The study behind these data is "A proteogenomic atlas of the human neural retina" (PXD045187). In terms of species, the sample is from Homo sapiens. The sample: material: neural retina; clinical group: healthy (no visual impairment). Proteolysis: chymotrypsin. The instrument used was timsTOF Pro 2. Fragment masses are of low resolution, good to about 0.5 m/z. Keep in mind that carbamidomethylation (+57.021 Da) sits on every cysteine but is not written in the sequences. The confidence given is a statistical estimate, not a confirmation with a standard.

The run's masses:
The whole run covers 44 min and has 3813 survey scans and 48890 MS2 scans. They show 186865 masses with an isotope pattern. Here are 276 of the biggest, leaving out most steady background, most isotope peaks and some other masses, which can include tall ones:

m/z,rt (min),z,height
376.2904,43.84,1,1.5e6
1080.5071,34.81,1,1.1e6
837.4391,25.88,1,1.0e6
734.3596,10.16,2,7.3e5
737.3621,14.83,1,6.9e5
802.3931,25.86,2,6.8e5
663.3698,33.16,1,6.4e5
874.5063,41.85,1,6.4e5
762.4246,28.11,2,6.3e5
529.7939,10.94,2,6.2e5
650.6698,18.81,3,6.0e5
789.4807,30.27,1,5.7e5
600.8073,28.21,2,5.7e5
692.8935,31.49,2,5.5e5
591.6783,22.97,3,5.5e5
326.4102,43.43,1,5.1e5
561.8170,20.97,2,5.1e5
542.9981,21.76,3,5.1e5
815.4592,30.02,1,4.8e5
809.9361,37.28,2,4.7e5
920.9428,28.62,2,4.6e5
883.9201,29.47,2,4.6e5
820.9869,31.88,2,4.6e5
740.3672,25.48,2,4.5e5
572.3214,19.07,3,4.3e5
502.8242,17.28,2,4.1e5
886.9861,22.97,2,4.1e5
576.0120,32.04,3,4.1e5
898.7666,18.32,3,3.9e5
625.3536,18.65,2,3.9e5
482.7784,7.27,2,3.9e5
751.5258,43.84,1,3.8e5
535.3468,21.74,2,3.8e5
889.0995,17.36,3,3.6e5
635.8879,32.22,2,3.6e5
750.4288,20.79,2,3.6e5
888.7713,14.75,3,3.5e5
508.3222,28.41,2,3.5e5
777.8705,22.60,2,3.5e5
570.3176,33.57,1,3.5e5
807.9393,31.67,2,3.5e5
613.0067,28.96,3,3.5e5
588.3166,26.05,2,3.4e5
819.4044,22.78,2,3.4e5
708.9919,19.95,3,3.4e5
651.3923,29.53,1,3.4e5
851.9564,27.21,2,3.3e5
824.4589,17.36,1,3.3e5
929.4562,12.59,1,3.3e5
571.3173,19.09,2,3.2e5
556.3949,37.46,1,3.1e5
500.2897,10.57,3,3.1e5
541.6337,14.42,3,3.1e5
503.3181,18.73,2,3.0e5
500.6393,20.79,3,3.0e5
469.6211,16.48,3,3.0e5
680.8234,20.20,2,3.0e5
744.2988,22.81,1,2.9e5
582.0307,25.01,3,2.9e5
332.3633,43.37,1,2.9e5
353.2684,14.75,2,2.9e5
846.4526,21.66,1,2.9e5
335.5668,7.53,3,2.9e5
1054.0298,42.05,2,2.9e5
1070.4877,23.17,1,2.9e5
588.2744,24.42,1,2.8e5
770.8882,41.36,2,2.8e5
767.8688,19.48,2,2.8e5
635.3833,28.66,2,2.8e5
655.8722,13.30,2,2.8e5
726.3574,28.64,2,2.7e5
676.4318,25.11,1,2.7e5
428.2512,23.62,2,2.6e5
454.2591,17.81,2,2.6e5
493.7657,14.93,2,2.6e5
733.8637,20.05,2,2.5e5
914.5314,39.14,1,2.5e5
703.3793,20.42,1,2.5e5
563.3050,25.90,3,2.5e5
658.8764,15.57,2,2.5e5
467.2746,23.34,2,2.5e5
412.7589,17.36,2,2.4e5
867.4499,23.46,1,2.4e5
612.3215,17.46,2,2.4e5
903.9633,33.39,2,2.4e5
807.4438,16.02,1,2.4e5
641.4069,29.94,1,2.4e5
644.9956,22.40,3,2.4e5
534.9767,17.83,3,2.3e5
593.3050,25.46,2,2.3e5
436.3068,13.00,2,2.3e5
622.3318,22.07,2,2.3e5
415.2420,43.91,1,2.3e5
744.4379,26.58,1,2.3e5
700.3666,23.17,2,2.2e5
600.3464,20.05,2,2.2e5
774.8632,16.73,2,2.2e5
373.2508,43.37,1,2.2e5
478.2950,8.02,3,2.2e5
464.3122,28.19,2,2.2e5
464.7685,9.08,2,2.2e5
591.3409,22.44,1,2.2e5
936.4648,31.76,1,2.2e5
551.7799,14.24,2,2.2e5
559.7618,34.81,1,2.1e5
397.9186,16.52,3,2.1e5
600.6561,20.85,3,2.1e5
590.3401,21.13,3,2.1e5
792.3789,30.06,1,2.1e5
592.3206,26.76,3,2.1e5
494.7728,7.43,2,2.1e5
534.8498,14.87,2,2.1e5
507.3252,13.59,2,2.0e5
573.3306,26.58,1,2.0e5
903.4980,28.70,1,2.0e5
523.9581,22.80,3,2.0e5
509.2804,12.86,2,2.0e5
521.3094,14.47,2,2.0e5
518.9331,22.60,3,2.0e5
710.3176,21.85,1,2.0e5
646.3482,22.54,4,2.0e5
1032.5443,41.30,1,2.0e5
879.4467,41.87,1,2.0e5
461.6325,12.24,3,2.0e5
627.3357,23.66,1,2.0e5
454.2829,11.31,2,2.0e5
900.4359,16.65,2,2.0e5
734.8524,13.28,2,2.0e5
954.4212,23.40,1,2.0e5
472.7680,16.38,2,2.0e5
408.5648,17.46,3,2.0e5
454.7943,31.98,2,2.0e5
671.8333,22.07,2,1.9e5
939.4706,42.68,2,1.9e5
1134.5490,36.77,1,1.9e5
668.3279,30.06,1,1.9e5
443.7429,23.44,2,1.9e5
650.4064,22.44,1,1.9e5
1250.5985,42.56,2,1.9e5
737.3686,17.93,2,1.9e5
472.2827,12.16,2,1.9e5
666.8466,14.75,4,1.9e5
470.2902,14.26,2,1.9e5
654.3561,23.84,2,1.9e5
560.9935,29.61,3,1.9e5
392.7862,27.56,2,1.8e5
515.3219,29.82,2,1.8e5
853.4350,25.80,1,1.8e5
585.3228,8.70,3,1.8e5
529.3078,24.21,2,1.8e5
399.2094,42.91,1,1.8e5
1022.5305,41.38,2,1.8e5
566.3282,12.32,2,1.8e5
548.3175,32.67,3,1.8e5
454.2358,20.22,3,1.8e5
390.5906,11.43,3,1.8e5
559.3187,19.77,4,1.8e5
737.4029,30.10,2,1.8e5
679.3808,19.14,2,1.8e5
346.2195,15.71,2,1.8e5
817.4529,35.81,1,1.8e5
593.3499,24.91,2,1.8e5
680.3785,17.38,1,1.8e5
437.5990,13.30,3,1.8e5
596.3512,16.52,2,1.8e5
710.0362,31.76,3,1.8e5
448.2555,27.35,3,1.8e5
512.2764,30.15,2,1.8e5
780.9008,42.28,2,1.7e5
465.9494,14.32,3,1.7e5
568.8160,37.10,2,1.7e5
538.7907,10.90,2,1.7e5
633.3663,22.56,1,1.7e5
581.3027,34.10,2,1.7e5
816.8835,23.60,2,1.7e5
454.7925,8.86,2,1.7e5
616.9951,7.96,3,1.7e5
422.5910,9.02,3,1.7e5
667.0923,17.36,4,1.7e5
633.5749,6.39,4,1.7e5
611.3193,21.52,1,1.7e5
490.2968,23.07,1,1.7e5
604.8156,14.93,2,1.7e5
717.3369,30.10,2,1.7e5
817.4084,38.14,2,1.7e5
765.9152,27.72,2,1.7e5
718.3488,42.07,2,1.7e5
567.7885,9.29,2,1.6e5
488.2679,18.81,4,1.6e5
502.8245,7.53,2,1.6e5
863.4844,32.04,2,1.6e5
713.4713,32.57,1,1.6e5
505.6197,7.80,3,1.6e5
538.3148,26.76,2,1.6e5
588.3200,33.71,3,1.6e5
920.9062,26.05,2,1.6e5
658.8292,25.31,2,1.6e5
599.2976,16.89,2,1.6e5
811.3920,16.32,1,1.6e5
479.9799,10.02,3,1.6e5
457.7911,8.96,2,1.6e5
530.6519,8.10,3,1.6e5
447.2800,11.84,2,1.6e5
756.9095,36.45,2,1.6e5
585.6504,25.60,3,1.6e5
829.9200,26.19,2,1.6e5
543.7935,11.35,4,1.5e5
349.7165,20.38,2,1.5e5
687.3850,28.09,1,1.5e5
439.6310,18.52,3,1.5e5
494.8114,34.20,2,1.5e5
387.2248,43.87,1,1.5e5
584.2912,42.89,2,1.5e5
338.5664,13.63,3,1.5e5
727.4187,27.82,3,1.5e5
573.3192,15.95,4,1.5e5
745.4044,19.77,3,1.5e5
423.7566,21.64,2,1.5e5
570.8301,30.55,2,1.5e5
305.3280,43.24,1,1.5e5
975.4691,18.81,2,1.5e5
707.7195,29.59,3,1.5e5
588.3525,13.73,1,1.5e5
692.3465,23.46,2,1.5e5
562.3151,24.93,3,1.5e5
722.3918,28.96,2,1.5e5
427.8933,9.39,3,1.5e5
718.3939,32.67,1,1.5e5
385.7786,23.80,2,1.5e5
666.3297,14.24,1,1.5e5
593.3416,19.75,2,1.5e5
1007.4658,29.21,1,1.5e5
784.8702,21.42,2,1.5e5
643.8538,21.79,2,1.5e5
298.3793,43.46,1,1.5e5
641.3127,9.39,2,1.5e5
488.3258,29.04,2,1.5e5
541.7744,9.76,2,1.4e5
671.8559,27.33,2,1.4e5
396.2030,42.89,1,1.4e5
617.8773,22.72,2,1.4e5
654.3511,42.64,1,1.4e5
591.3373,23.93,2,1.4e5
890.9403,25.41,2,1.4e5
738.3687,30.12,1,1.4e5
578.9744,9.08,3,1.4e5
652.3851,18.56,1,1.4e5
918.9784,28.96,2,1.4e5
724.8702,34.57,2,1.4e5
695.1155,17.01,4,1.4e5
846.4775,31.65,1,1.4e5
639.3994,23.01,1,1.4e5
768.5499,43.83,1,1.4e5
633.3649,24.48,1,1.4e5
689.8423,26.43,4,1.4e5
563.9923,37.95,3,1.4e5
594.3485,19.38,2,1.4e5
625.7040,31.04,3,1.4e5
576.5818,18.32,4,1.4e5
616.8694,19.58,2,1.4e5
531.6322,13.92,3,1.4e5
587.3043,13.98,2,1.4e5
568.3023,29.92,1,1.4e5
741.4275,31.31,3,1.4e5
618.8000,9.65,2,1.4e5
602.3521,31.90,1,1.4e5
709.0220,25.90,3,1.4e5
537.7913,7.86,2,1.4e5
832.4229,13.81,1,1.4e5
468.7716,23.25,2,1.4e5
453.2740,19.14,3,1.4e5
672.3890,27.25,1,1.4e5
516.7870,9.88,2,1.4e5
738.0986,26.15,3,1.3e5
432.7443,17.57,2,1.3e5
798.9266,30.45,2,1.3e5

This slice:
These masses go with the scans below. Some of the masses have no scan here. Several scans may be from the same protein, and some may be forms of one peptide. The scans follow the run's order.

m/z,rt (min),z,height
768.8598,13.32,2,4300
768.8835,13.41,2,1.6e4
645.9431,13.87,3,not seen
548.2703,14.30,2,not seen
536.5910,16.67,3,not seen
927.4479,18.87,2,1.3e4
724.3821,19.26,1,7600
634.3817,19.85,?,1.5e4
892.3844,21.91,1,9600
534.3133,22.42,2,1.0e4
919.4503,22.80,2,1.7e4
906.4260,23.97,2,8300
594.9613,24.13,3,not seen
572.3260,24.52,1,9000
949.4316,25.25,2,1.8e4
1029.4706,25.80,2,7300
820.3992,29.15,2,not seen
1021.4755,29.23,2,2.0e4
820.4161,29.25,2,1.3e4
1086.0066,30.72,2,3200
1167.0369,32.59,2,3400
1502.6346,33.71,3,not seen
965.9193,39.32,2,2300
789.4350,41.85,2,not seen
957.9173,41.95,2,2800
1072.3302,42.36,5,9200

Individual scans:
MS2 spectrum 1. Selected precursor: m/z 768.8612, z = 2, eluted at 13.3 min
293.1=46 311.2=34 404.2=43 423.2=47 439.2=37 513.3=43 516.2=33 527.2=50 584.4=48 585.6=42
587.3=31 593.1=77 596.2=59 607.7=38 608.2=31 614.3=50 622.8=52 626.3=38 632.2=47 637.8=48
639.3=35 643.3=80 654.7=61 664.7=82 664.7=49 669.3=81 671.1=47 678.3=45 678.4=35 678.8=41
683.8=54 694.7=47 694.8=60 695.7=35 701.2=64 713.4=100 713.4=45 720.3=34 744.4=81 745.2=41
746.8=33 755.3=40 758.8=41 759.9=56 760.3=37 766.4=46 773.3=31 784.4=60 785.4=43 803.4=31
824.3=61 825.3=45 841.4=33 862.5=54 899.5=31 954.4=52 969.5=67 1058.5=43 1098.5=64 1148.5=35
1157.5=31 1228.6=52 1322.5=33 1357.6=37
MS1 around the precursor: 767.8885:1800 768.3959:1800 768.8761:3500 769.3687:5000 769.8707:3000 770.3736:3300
Likeliest peptide: VVDKAAEAGGAEEQY (0.99)
Source protein: Microtubule-associated protein 1B (MAP1B, P46821)
Annotation: 713.4 (b7) | 969.5 (b11) | 1098.5 (b12) | 824.3 (y8) | 784.4 (b8) | 759.9 (prec-H2O²⁺) | 584.4 (b6) | 766.4 (b8-H2O) | 513.3 (b5) | 439.2 (y3) | 639.3 (y5) | 841.4 (b9)

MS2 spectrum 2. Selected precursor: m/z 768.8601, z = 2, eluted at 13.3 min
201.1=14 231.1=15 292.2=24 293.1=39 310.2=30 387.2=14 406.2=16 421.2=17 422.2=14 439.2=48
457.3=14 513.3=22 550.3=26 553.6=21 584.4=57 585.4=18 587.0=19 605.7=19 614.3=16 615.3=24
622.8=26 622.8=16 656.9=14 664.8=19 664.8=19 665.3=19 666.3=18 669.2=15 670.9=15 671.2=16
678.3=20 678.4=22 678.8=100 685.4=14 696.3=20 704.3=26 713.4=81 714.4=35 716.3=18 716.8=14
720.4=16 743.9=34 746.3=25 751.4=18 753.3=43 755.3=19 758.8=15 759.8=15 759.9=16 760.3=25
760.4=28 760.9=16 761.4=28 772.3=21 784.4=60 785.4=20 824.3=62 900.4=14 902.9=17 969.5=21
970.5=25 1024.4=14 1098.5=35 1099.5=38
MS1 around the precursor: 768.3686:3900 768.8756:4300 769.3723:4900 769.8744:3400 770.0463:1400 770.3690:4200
The same precursor as scan 1 and at about the same time. Shared peaks include that scan's b5, b6, b7, b8, b11, b12, y3 and y8.
Likeliest peptide: VVDKAAEAGGAEEQY (0.99)
Source protein: Microtubule-associated protein 1B (MAP1B, P46821)
Annotation: 713.4 (b7) | 824.3 (y8) | 784.4 (b8) | 584.4 (b6) | 439.2 (y3) | 753.3 (y7) | 293.1 (y2-NH3) | 1098.5 (b12) | 714.4 (b7+i) | 310.2 (y2) | 292.2 (y2-H2O) | 513.3 (b5) | 969.5 (b11) | 678.3 (b14²⁺ or y6-H2O) | 696.3 (y6) | 785.4 (b8+i) | 585.4 (b6+i) | 421.2 (y3-H2O or b9²⁺) | 759.9 (prec-H2O²⁺) | 685.4 (a7) | 1024.4 (y10)

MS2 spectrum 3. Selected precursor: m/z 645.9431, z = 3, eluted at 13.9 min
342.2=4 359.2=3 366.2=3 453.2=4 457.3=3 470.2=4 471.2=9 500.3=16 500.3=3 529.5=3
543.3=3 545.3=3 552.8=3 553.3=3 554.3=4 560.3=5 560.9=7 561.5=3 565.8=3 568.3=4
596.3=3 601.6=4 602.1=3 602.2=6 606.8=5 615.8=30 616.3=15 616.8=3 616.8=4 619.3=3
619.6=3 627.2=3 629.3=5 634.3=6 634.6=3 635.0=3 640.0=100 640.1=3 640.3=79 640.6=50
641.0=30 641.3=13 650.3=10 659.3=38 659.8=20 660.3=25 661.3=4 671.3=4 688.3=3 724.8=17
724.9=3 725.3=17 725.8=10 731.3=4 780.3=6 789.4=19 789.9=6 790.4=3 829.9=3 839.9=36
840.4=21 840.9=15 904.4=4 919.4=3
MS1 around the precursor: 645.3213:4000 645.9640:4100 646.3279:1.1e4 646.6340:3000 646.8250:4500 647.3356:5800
Likeliest peptide: QETEMSPSKEECPRPM (0.99)
Source protein: Microtubule-associated protein 1B (MAP1B, P46821)
Annotation: 640.0 (prec-H2O³⁺) | 659.3 (y11²⁺) | 839.9 (y14²⁺) | 615.8 (y10²⁺) | 789.4 (y6) | 724.8 (y12²⁺) | 500.3 (y4) | 650.3 (y11-H2O²⁺) | 471.2 (b4-NH3) | 619.3 (b5) | 359.2 (b3)

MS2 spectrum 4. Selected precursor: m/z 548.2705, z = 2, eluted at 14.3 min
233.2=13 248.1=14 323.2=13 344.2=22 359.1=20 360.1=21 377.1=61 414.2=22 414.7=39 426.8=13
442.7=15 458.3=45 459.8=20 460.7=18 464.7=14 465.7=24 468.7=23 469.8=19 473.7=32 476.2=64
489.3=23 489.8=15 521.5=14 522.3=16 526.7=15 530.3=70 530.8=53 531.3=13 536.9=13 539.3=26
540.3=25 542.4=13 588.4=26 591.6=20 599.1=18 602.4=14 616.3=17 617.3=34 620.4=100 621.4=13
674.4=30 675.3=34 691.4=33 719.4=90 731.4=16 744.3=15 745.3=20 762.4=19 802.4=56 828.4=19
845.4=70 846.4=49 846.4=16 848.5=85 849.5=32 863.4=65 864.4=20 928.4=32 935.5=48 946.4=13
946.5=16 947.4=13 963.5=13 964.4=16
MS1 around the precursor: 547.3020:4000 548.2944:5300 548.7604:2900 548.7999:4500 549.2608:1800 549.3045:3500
Likeliest peptide: CSEVKASTTL (0.99)
Source protein: Microtubule-associated protein 1B (MAP1B, P46821)
Annotation: 620.4 (y6) | 719.4 (y7) | 848.5 (y8) | 845.4 (b8-H2O) | 863.4 (b8) | 476.2 (b4) | 377.1 (b3) | 846.4 (b8-H2O+i) | 935.5 (y9) | 675.3 (b6) | 849.5 (y8+i) | 539.3 (prec-H2O²⁺) | 359.1 (b3-H2O) | 745.3 (b7-NH3) | 864.4 (b8+i) | 762.4 (b7) | 964.4 (b9) | 946.5 (b9-H2O) | 744.3 (b7-H2O) | 602.4 (y6-H2O) | 248.1 (b2) | 233.2 (y2) | 621.4 (y6+i)

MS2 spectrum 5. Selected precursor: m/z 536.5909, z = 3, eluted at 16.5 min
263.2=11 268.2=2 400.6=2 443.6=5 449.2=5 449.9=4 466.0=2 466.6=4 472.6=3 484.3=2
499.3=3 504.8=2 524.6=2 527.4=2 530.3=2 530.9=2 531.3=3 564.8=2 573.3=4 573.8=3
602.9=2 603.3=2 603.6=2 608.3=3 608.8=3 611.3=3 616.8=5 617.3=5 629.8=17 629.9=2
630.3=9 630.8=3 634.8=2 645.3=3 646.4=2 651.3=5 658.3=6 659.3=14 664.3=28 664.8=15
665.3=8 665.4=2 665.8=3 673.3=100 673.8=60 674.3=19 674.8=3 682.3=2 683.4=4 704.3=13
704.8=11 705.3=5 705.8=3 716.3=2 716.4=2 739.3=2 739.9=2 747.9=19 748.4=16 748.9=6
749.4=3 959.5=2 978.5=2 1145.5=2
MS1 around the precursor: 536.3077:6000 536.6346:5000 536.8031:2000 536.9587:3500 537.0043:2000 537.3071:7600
Likeliest peptide: LSADDKASGRGAESPF (0.90)
Source protein: Microtubule-associated protein 1B (MAP1B, P46821)
Annotation: 673.3 (b14²⁺) | 664.3 (b14-H2O²⁺) | 747.9 (y15²⁺) | 629.8 (b13²⁺) | 704.3 (y14²⁺) | 263.2 (y2) | 630.3 (b6) | 683.4 (b7-H2O) | 611.3 (y12²⁺) | 978.5 (y10)

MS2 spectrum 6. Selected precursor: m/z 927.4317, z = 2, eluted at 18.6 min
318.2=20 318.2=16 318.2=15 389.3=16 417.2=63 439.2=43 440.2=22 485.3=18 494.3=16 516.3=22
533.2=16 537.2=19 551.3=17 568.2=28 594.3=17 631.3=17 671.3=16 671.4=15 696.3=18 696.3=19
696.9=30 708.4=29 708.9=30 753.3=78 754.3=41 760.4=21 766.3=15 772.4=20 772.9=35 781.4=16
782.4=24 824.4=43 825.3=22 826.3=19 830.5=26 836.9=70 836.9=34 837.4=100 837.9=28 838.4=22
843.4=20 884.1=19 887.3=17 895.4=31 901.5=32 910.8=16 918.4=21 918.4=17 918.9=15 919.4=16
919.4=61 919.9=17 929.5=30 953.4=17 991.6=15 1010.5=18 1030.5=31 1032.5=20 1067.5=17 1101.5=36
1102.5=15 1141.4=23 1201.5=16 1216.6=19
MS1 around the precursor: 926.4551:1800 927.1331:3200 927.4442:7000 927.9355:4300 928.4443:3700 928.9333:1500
Compared with scan 1, this peptide measures about 317.14 Da heavier. Shared peaks include scan 1's y3 and y8. Moved by the same mass: that scan's b5 to 830.5 (b8 here), b6 to 901.5 (b9 here), b7 to 1030.5 (b10 here), b8 to 1101.5 (b11 here).
Likeliest peptide: VM[Oxidation]AVVDKAAEAGGAEEQY (0.99)
Source protein: Microtubule-associated protein 1B (MAP1B, P46821)
Annotation: 753.3 (y7) | 836.9 (b17²⁺) | 417.2 (b4) | 439.2 (y3) | 824.4 (y8) | 754.3 (y7+i) | 1101.5 (b11) | 772.9 (b16²⁺) | 901.5 (b9) | 1030.5 (b10) | 568.2 (y4) | 830.5 (b8) | 516.3 (b5) | 825.3 (y8+i) | 918.4 (prec-H2O²⁺) | 318.2 (b3) | 696.3 (y6) | 953.4 (y9) | 631.3 (b6) | 389.3 (a4) | 1102.5 (b11+i)

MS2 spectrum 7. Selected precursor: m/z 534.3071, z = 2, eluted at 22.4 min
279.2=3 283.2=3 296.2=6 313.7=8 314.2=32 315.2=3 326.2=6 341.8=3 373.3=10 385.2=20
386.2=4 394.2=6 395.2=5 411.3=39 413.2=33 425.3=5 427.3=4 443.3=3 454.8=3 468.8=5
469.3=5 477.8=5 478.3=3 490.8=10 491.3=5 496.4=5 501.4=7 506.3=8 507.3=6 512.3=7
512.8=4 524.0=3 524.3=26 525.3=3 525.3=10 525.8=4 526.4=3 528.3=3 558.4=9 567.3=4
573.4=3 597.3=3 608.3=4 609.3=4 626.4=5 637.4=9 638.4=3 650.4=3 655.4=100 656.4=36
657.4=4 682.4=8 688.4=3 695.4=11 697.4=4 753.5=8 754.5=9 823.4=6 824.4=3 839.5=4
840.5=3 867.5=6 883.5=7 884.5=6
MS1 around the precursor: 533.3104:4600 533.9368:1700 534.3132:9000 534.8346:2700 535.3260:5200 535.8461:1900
Likeliest peptide: SPEVPGQKIL (0.99)
Source protein: Microtubule-associated protein 1B (MAP1B, P46821)
Annotation: 655.4 (y6) | 656.4 (y6+i) | 413.2 (b4) | 314.2 (b3) | 385.2 (a4) | 695.4 (b7) | 373.3 (y3) | 490.8 (y9²⁺) | 558.4 (y5) | 754.5 (y7) | 637.4 (y6-H2O) | 883.5 (y8) | 501.4 (y4) | 296.2 (b3-H2O) | 823.4 (b8) | 567.3 (b6) | 824.4 (b8+i)

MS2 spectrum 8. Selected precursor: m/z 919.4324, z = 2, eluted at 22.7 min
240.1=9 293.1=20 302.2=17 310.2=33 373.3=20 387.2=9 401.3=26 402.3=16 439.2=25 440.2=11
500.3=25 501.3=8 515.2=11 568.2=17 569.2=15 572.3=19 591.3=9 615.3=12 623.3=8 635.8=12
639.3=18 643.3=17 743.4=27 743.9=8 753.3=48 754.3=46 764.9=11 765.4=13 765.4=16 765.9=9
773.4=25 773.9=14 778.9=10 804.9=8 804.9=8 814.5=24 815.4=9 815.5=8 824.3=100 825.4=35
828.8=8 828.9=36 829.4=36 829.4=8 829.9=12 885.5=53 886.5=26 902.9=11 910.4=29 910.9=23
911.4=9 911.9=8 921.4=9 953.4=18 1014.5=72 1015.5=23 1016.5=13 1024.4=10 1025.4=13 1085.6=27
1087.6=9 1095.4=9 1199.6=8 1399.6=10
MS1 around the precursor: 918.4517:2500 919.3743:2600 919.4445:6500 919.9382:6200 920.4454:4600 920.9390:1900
Compared with scan 6, the neutral mass is about 16.00 Da lighter. Recurring here: scan 6's y3, y4, y7, y8 and y9. Shifted by that mass: that scan's b3 to 302.2, b4 to 401.3, b5 to 500.3, b6 to 615.3, b8 to 814.5.
Likeliest peptide: VMAVVDKAAEAGGAEEQY (0.99)
Source protein: Microtubule-associated protein 1B (MAP1B, P46821)
Annotation: 824.3 (y8) | 1014.5 (b10) | 885.5 (b9) | 753.3 (y7) | 828.9 (b17²⁺) | 825.4 (y8+i) | 310.2 (y2) | 910.4 (prec-H2O²⁺) | 1085.6 (b11) | 743.4 (b7) | 401.3 (b4) | 886.5 (b9+i) | 439.2 (y3) | 500.3 (b5) | 814.5 (b8) | 1015.5 (b10+i) | 373.3 (a4) | 293.1 (y2-NH3) | 639.3 (y5) | 953.4 (y9) | 568.2 (y4) | 302.2 (b3) | 615.3 (b6) | 635.8 (b14²⁺) | 764.9 (b16²⁺) | 1024.4 (y10) | 1399.6 (b15) | 1095.4 (y11) | 815.4 (b8+i) | 1199.6 (b13) | 501.3 (b5+i)

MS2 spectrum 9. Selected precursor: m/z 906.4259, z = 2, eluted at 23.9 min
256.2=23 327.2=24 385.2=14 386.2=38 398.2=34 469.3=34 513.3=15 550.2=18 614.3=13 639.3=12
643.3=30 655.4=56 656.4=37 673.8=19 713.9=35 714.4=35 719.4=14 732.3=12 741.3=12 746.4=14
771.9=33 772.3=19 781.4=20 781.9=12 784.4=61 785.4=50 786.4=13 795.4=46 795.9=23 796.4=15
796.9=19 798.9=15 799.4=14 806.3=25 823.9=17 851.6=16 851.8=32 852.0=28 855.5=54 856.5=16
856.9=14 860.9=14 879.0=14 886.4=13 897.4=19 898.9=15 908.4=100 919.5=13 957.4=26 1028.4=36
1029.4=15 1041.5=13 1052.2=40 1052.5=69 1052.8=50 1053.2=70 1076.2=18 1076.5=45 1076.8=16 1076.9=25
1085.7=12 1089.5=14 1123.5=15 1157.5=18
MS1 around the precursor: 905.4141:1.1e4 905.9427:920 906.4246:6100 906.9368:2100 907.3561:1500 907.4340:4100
Likeliest peptide: AVVDKAAEAGGAEEQYGF (0.99)
Source protein: Microtubule-associated protein 1B (MAP1B, P46821)
Annotation: 784.4 (b8) | 655.4 (b7) | 855.5 (b9) | 795.4 (b16²⁺) | 386.2 (y3) | 1028.4 (y10) | 713.9 (b15²⁺) | 714.4 (y14²⁺) | 771.9 (y15²⁺) | 643.3 (y5) | 957.4 (y9) | 772.3 (y6) | 897.4 (prec-H2O²⁺) | 1157.5 (y11) | 823.9 (b17²⁺) | 856.5 (b9+i) | 513.3 (b5) | 1029.4 (y10+i) | 385.2 (b4)

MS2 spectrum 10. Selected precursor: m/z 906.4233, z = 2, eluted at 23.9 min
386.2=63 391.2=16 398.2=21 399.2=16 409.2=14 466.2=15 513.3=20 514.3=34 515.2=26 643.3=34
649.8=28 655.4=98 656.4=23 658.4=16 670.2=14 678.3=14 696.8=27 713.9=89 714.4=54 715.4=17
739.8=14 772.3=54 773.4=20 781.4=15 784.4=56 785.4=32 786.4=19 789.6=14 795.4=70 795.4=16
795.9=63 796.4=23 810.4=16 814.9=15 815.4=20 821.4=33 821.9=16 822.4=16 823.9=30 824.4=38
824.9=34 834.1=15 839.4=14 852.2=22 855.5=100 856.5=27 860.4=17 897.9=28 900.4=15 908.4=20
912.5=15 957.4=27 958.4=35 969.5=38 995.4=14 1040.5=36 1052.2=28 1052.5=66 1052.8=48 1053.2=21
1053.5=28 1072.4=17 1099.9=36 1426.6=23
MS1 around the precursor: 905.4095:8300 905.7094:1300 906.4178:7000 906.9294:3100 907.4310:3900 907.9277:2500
The same precursor as scan 9 and at about the same time. Shared peaks include scan 9's b15²⁺, b16²⁺, b17²⁺, y3, y5, y6, y9 and y14²⁺.
Likeliest peptide: AVVDKAAEAGGAEEQYGF (0.99)
Source protein: Microtubule-associated protein 1B (MAP1B, P46821)
Annotation: 855.5 (b9) | 655.4 (b7) | 713.9 (b15²⁺) | 795.4 (b16²⁺) | 386.2 (y3) | 784.4 (b8) | 772.3 (y6) | 714.4 (y14²⁺) | 969.5 (b11) | 1040.5 (b12) | 643.3 (y5) | 514.3 (y4) | 821.4 (y16²⁺) | 785.4 (b8+i) | 823.9 (b17²⁺) | 649.8 (b14²⁺) | 856.5 (b9+i) | 957.4 (y9) | 1426.6 (b15) | 656.4 (b7+i) | 773.4 (y6+i) | 513.3 (b5) | 900.4 (y8) | 912.5 (b10)

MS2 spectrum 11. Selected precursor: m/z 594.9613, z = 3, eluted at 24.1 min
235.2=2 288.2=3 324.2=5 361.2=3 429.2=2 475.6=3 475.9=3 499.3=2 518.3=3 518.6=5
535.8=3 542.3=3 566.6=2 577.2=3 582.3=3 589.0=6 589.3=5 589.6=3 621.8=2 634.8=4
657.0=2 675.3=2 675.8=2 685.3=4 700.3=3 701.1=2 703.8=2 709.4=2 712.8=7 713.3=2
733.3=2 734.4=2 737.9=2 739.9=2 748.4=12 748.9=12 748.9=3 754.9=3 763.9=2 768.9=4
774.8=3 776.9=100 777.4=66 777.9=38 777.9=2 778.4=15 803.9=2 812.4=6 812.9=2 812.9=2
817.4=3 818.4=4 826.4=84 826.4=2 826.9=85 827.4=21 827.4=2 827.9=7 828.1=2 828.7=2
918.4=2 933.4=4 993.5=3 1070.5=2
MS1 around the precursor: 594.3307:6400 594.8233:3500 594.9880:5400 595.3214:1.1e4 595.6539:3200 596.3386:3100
Likeliest peptide: DFSRQSPDHPTVGAGVL (0.99)
Source protein: Microtubule-associated protein 1B (MAP1B, P46821)
Annotation: 776.9 (b15²⁺) | 826.4 (b16²⁺) | 748.4 (b14²⁺) | 712.8 (b13²⁺) | 933.4 (b8) | 634.8 (b11²⁺) | 818.4 (b7) | 535.8 (b9²⁺) | 288.2 (y3) | 235.2 (a2) | 713.3 (y8) | 1070.5 (b9)

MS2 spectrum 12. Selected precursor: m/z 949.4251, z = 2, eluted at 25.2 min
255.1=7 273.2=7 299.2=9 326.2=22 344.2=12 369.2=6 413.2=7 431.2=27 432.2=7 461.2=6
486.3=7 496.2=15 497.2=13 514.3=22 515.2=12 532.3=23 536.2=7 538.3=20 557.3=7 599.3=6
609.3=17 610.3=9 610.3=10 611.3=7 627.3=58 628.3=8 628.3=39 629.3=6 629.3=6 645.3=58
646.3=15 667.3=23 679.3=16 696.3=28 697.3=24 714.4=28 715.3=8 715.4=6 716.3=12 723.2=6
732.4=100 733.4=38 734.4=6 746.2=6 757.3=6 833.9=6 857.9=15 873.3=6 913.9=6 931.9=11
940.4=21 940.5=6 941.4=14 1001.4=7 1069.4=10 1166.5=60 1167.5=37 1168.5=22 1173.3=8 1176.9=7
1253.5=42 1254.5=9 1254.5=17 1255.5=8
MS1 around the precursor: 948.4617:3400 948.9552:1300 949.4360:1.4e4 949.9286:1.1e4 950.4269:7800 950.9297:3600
Likeliest peptide: NASASTISPPSSMEEDKF (0.99)
Source protein: Microtubule-associated protein 1B (MAP1B, P46821)
Annotation: 732.4 (b8) | 1166.5 (y10) | 627.3 (b7-H2O or y11²⁺) | 645.3 (b7) | 1253.5 (y11) | 733.4 (b8+i) | 1167.5 (y10+i) | 714.4 (b8-H2O) | 431.2 (b5) | 532.3 (b6) | 667.3 (y5) | 514.3 (b6-H2O) | 326.2 (b4-H2O) | 940.4 (prec-H2O²⁺) | 538.3 (y4) | 646.3 (b7+i) | 344.2 (b4) | 1069.4 (y9) | 1254.5 (y11+i) | 273.2 (b3) | 255.1 (b3-H2O) | 413.2 (b5-H2O) | 432.2 (b5+i)

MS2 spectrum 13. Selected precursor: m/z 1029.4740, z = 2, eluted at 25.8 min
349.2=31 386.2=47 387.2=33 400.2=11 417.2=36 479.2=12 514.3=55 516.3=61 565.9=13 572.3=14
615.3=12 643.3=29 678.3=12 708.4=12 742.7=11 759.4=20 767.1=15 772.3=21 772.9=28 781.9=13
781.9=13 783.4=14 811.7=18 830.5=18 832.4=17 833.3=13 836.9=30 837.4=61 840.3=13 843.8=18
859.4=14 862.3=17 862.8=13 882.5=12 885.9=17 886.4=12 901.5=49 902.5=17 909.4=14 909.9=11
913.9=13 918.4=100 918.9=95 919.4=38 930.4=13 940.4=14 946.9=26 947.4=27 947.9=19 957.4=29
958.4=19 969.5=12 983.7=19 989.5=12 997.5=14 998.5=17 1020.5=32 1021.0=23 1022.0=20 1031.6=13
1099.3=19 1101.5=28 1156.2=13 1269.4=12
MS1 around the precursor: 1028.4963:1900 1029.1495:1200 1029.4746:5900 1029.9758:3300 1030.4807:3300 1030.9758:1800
Compared with scan 6, this peptide measures about 204.08 Da heavier. The peaks in common include that scan's b4, b5, b8, b9 and b11. Shifted by that mass: scan 6's y3 to 643.3 (y5 here), y4 to 772.3 (y6 here), y7 to 957.4 (y9 here).
Likeliest peptide: VM[Oxidation]AVVDKAAEAGGAEEQYGF (0.99)
Source protein: Microtubule-associated protein 1B (MAP1B, P46821)
Annotation: 918.4 (b18²⁺) | 516.3 (b5) | 514.3 (y4) | 901.5 (b9) | 386.2 (y3) | 417.2 (b4) | 1020.5 (prec-H2O²⁺) | 643.3 (y5) | 957.4 (y9) | 1101.5 (b11) | 772.3 (y6) | 759.4 (b7) | 958.4 (y9+i) | 830.5 (b8) | 902.5 (b9+i)

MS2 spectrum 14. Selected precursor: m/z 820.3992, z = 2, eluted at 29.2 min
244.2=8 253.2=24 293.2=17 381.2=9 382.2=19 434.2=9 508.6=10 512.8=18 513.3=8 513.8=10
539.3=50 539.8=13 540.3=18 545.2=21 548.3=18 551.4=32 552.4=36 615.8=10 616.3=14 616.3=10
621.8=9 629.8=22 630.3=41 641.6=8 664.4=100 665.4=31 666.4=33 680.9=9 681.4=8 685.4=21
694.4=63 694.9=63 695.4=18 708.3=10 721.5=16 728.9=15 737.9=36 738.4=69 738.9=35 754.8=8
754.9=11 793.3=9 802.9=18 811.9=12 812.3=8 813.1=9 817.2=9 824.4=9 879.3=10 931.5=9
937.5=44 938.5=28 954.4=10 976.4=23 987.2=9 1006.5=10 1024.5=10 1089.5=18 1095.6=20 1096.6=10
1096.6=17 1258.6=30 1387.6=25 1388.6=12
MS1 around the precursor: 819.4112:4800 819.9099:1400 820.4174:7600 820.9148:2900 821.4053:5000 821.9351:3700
Likeliest peptide: RSPPLIGSESAYESF (0.99)
Source protein: Microtubule-associated protein 1B (MAP1B, P46821)
Annotation: 664.4 (b6) | 694.4 (b13²⁺) | 937.5 (b9) | 737.9 (b14²⁺) | 551.4 (b5) | 665.4 (b6+i) | 1258.6 (b12) | 938.5 (b9+i) | 1387.6 (b13) | 253.2 (y2) | 976.4 (y9) | 629.8 (b12²⁺) | 545.2 (y4) | 1095.6 (b11) | 382.2 (y3) | 548.3 (b11²⁺) | 1089.5 (y10) | 512.8 (b10²⁺) | 721.5 (b7) | 616.3 (y5) | 1388.6 (b13+i) | 1006.5 (b10-H2O) | 1024.5 (b10) | 1096.6 (b11+i) | 244.2 (b2)

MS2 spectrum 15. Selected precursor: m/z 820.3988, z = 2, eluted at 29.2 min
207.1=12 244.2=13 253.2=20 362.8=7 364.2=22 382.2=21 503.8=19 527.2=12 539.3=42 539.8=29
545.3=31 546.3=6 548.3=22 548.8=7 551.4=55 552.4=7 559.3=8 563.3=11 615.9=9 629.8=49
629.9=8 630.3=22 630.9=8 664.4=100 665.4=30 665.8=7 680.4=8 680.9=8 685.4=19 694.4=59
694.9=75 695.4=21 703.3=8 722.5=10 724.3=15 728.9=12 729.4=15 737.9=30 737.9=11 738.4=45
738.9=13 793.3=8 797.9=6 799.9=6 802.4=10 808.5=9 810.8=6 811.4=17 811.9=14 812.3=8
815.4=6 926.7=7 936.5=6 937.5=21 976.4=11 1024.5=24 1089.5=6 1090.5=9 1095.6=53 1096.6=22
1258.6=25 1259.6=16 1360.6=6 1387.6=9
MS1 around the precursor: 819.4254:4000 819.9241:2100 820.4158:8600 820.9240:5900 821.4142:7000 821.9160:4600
The same precursor as scan 14 and at about the same time. The peaks in common include scan 14's b13, b13²⁺, b14²⁺, y2, y3, y4, y9 and y10.
Likeliest peptide: RSPPLIGSESAYESF (0.99)
Source protein: Microtubule-associated protein 1B (MAP1B, P46821)
Annotation: 664.4 (b6) | 694.4 (b13²⁺) | 551.4 (b5) | 1095.6 (b11) | 629.8 (b12²⁺) | 545.3 (y4) | 737.9 (b14²⁺) | 665.4 (b6+i) | 1258.6 (b12) | 1024.5 (b10) | 1096.6 (b11+i) | 548.3 (b11²⁺) | 364.2 (y3-H2O) | 382.2 (y3) | 937.5 (b9) | 253.2 (y2) | 685.4 (y6-H2O or b13-H2O²⁺) | 811.4 (prec-H2O²⁺) | 1259.6 (b12+i) | 244.2 (b2) | 527.2 (y4-H2O) | 976.4 (y9) | 1387.6 (b13) | 808.5 (b8) | 703.3 (y6) | 552.4 (b5+i) | 546.3 (y4+i) | 1089.5 (y10)

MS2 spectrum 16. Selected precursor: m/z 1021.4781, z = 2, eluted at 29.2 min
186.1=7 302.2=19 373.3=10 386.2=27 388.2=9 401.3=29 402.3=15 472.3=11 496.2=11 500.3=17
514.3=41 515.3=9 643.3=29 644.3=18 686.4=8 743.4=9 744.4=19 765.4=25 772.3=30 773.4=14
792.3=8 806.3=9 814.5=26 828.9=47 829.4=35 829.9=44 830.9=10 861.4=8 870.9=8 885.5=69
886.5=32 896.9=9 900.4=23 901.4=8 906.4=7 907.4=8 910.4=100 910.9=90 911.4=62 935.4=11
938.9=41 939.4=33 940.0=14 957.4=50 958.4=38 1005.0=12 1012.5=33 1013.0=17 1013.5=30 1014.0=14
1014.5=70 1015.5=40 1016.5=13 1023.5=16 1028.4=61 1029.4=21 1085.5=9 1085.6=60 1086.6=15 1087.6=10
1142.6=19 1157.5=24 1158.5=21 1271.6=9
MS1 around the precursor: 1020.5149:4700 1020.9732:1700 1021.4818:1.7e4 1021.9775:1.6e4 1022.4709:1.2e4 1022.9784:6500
Against scan 13, this peptide measures about 15.99 Da lighter. Recurring here: that scan's y3, y4, y5, y6 and y9. Shifted by that mass: that scan's b4 to 401.3, b5 to 500.3, b7 to 743.4, b8 to 814.5, b9 to 885.5.
Likeliest peptide: VMAVVDKAAEAGGAEEQYGF (0.99)
Source protein: Microtubule-associated protein 1B (MAP1B, P46821)
Annotation: 910.4 (b18²⁺) | 1014.5 (b10) | 885.5 (b9) | 1028.4 (y10) | 1085.6 (b11) | 957.4 (y9) | 828.9 (b17²⁺) | 938.9 (b19²⁺) | 514.3 (y4) | 1015.5 (b10+i) | 958.4 (y9+i) | 1012.5 (prec-H2O²⁺) | 886.5 (b9+i) | 772.3 (y6) | 643.3 (y5) | 401.3 (b4) | 386.2 (y3) | 814.5 (b8) | 1157.5 (y11) | 900.4 (y8) | 1158.5 (y11+i) | 1029.4 (y10+i) | 1142.6 (b12) | 302.2 (b3) | 500.3 (b5) | 1086.6 (b11+i) | 773.4 (y6+i) | 472.3 (a5) | 496.2 (y4-H2O) | 373.3 (a4) | 515.3 (y4+i) | 743.4 (b7) | 901.4 (y8+i) | 870.9 (y17²⁺) | 906.4 (y18²⁺)

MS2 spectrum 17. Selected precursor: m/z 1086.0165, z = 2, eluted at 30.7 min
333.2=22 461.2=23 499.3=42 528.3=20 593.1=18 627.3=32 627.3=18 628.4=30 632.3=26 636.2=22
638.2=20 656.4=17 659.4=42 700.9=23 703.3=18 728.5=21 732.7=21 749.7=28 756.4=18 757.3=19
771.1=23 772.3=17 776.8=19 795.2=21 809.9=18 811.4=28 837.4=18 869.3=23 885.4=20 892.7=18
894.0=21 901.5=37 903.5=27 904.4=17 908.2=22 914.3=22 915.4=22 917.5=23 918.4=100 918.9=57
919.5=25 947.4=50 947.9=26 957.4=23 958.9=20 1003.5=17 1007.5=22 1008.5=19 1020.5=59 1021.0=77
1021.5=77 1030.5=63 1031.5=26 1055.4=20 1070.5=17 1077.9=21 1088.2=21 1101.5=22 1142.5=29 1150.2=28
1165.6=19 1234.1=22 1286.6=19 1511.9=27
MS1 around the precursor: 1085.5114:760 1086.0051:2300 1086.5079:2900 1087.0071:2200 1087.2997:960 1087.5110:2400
Against scan 13, the neutral mass is about 113.09 Da heavier. Shared peaks include that scan's b9 and b11. Shifted by that mass: scan 13's y3 to 499.3 (y4 here), y4 to 627.3 (y5 here), y5 to 756.4 (y6 here), y6 to 885.4 (y7 here), y9 to 1070.5 (y10 here).
Likeliest peptide: VM[Oxidation]AVVDKAAEAGGAEEQYGFL (0.99)
Source protein: Microtubule-associated protein 1B (MAP1B, P46821)
Annotation: 918.4 (b18²⁺ or y18-H2O²⁺) | 1021.0 (b20²⁺) | 1030.5 (b10) | 947.4 (b19²⁺) | 499.3 (y4) | 901.5 (b9) | 627.3 (y5) | 1031.5 (b10+i) | 771.1 (y15²⁺) | 1101.5 (b11) | 885.4 (y7) | 1286.6 (b14) | 756.4 (y6) | 1070.5 (y10)

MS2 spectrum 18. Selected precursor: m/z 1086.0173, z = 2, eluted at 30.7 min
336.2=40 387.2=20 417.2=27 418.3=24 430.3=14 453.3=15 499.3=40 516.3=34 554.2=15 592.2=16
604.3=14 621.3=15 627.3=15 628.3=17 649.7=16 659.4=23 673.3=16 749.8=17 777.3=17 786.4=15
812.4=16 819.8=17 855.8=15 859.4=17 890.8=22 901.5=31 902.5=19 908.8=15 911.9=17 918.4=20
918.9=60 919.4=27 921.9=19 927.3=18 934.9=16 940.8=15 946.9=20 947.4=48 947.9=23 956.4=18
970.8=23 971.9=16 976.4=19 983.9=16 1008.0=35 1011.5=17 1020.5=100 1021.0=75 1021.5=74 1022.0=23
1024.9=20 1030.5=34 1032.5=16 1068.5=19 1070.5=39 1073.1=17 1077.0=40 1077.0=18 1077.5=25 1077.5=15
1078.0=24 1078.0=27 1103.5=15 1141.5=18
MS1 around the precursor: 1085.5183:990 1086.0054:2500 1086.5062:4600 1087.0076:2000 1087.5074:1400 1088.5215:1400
The same precursor as scan 17 and at about the same time. Recurring here: that scan's b9, b10, b20²⁺, y4, y5 and y10.
Likeliest peptide: VM[Oxidation]AVVDKAAEAGGAEEQYGFL (0.99)
Source protein: Microtubule-associated protein 1B (MAP1B, P46821)
Annotation: 1020.5 (b20²⁺) | 336.2 (y3) | 1077.0 (prec-H2O²⁺) | 499.3 (y4) | 1070.5 (y10) | 516.3 (b5) | 1030.5 (b10) | 901.5 (b9) | 417.2 (b4) | 902.5 (b9+i) | 1141.5 (y11) | 956.4 (y8) | 812.4 (b8-H2O) | 627.3 (y5)

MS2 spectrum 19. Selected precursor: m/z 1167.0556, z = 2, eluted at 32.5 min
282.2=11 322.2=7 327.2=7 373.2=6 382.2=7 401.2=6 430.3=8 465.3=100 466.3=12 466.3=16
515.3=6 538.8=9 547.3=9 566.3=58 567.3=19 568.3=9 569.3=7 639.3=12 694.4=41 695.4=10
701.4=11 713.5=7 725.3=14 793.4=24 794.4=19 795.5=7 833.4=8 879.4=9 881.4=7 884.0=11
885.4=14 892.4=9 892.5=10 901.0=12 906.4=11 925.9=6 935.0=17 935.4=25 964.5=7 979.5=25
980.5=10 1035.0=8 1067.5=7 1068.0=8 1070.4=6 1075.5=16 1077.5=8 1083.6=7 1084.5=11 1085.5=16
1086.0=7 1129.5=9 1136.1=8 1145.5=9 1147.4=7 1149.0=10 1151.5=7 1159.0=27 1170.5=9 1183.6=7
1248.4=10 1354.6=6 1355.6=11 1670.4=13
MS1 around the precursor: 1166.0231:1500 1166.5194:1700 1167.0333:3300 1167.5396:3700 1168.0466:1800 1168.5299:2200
Likeliest peptide: SPHSTEVDDSLSVSVVQTPTTF (0.90)
Source protein: Microtubule-associated protein 1B (MAP1B, P46821)
Annotation: 465.3 (y4) | 566.3 (y5) | 694.4 (y6) | 1159.0 (prec-NH3²⁺) | 979.5 (y9) | 793.4 (y7) | 567.3 (y5+i) | 935.0 (b18²⁺) | 1075.5 (y20²⁺ or b21-H2O²⁺) | 639.3 (b6) | 466.3 (y4+i) | 1084.5 (b21²⁺) | 980.5 (y9+i) | 695.4 (y6+i) | 892.5 (y8) | 1151.5 (b11-NH3) | 322.2 (b3) | 1354.6 (b13)

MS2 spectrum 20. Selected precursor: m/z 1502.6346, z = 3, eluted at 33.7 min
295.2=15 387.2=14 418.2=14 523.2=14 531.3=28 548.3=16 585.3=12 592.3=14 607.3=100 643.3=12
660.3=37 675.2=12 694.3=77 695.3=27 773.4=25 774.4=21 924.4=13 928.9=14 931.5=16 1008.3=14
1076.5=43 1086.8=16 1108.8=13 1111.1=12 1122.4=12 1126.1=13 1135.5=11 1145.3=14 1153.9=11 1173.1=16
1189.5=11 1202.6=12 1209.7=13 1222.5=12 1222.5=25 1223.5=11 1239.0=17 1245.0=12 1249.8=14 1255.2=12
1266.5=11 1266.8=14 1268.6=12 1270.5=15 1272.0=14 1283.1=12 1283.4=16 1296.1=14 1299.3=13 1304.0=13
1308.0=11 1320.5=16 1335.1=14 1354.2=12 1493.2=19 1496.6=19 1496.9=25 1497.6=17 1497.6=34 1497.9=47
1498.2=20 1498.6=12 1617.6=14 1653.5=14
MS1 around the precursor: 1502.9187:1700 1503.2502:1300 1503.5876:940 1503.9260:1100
Likeliest peptide: TQSTIEISSEPTPMDEMSTPRDVMSDETNNEETESPSQEF (0.90)
Source protein: Microtubule-associated protein 1B (MAP1B, P46821)
Annotation: 607.3 (y5) | 694.3 (y6) | 1497.9 (b27²⁺) | 1076.5 (b10) | 660.3 (b6) | 531.3 (b5) | 695.3 (y6+i) | 773.4 (b7) | 1496.9 (prec-H2O³⁺) | 295.2 (y2) | 418.2 (b4) | 924.4 (y8) | 643.3 (b6-NH3)

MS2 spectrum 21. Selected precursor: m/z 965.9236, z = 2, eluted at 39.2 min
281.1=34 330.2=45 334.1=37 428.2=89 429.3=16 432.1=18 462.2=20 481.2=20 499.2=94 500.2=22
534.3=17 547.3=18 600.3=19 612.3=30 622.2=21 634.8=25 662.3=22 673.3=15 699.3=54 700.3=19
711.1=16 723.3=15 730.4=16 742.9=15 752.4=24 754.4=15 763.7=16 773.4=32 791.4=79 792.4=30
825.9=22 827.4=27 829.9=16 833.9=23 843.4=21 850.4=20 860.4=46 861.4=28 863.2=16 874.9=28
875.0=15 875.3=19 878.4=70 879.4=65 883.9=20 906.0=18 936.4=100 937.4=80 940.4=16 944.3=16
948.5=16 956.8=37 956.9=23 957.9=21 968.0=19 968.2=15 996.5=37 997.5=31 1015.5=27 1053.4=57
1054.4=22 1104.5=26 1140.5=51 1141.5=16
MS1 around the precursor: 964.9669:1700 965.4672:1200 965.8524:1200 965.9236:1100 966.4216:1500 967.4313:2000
Likeliest peptide: SIEFGQESPEQSLAM[Oxidation]DF (0.99)
Source protein: Microtubule-associated protein 1B (MAP1B, P46821)
Annotation: 499.2 (y4) | 428.2 (y3) | 791.4 (b7) | 878.4 (b8) | 1053.4 (y9) | 699.3 (y6) | 1140.5 (y10) | 860.4 (b8-H2O) | 330.2 (b3) | 956.8 (prec-H2O²⁺) | 281.1 (y2) | 773.4 (b7-H2O) | 792.4 (b7+i) | 612.3 (y5) | 827.4 (y7) | 1104.5 (b10) | 500.2 (y4+i) | 1054.4 (y9+i) | 662.3 (b6) | 850.4 (a8) | 481.2 (y4-H2O) | 700.3 (y6+i) | 534.3 (b5) | 429.3 (y3+i) | 1141.5 (y10+i)

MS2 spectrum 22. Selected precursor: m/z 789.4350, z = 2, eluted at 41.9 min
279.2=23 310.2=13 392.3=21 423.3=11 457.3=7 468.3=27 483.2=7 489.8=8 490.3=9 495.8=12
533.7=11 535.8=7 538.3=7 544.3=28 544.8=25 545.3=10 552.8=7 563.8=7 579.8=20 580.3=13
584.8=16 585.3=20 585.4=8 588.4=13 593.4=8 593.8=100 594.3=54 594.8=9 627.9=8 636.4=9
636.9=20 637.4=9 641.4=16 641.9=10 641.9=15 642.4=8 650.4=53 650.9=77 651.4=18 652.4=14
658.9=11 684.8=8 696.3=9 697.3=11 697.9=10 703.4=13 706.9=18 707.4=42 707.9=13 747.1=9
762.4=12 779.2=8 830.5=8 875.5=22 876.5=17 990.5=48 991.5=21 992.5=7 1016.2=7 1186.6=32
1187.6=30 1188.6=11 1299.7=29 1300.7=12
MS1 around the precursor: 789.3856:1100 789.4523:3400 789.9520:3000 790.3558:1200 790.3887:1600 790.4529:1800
Likeliest peptide: FRSVGNTIDPVILF (0.99)
Source protein: Microtubule-associated protein 1B (MAP1B, P46821)
Annotation: 593.8 (b11²⁺) | 650.4 (b12²⁺) | 990.5 (b9) | 1186.6 (b11) | 1299.7 (b12) | 544.3 (b10²⁺) | 279.2 (y2) | 875.5 (b8) | 991.5 (b9+i) | 392.3 (y3) | 706.9 (b13²⁺ or y13-H2O²⁺) | 588.4 (y5) | 703.4 (y6) | 1300.7 (b12+i) | 495.8 (b9²⁺) | 762.4 (b7) | 490.3 (b4)

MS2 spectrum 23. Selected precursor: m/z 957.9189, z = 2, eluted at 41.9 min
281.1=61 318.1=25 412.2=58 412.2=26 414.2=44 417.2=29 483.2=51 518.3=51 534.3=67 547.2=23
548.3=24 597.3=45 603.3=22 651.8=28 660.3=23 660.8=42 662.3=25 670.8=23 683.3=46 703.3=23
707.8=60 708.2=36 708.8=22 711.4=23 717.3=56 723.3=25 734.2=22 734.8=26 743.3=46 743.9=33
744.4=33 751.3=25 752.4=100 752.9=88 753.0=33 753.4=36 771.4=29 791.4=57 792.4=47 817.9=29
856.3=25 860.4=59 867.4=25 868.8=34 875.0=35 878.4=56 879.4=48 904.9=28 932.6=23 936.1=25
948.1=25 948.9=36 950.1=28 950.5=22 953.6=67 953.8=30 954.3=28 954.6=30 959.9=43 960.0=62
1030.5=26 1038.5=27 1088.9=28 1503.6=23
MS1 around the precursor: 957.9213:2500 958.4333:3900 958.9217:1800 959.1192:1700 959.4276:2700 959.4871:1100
Relative to scan 21, this peptide measures about 16.01 Da lighter. Recurring here: that scan's b5, b6, b7, b8 and y2. Moved by the same mass: scan 21's y3 to 412.2, y4 to 483.2, y6 to 683.3.
Likeliest peptide: SIEFGQESPEQSLAMDF (0.99)
Source protein: Microtubule-associated protein 1B (MAP1B, P46821)
Annotation: 534.3 (b5) | 281.1 (y2) | 860.4 (b8-H2O) | 412.2 (y3) | 791.4 (b7) | 878.4 (b8) | 483.2 (y4) | 683.3 (y6) | 948.9 (prec-H2O²⁺) | 662.3 (b6) | 1503.6 (b14)

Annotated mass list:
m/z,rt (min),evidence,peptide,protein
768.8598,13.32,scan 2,VVDKAAEAGGAEEQY,MAP1B
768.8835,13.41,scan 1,VVDKAAEAGGAEEQY,MAP1B
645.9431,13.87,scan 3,QETEMSPSKEECPRPM,MAP1B
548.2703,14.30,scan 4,CSEVKASTTL,MAP1B
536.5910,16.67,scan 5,LSADDKASGRGAESPF,MAP1B
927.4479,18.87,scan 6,VM[Oxidation]AVVDKAAEAGGAEEQY,MAP1B
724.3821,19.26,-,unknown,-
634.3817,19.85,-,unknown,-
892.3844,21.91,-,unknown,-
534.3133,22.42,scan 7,SPEVPGQKIL,MAP1B
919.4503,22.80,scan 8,VMAVVDKAAEAGGAEEQY,MAP1B
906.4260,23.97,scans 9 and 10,AVVDKAAEAGGAEEQYGF,MAP1B
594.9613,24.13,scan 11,DFSRQSPDHPTVGAGVL,MAP1B
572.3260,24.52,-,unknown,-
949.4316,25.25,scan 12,NASASTISPPSSMEEDKF,MAP1B
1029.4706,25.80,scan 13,VM[Oxidation]AVVDKAAEAGGAEEQYGF,MAP1B
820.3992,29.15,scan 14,RSPPLIGSESAYESF,MAP1B
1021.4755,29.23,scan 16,VMAVVDKAAEAGGAEEQYGF,MAP1B
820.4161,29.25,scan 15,RSPPLIGSESAYESF,MAP1B
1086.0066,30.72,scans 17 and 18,VM[Oxidation]AVVDKAAEAGGAEEQYGFL,MAP1B
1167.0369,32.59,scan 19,SPHSTEVDDSLSVSVVQTPTTF,MAP1B
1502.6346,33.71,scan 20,TQSTIEISSEPTPMDEMSTPRDVMSDETNNEETESPSQEF,MAP1B
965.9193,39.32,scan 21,SIEFGQESPEQSLAM[Oxidation]DF,MAP1B
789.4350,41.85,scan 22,FRSVGNTIDPVILF,MAP1B
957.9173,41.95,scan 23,SIEFGQESPEQSLAMDF,MAP1B
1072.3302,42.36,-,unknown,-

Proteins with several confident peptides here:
- Scans 1, 2, 3, 4, 5, 6, 7, 8, 9, 10, 11, 12, 13, 14, 15, 16, 17, 18, 19, 20, 21, 22 and 23: 16 peptides of Microtubule-associated protein 1B (MAP1B, P46821). These scans cover residues 91-100, 399-412, 1045-1065, 1120-1159, 1201-1218, 1228-1237, 1399-1429, 1580-1617 and 1646-1677 of its 2468 residues.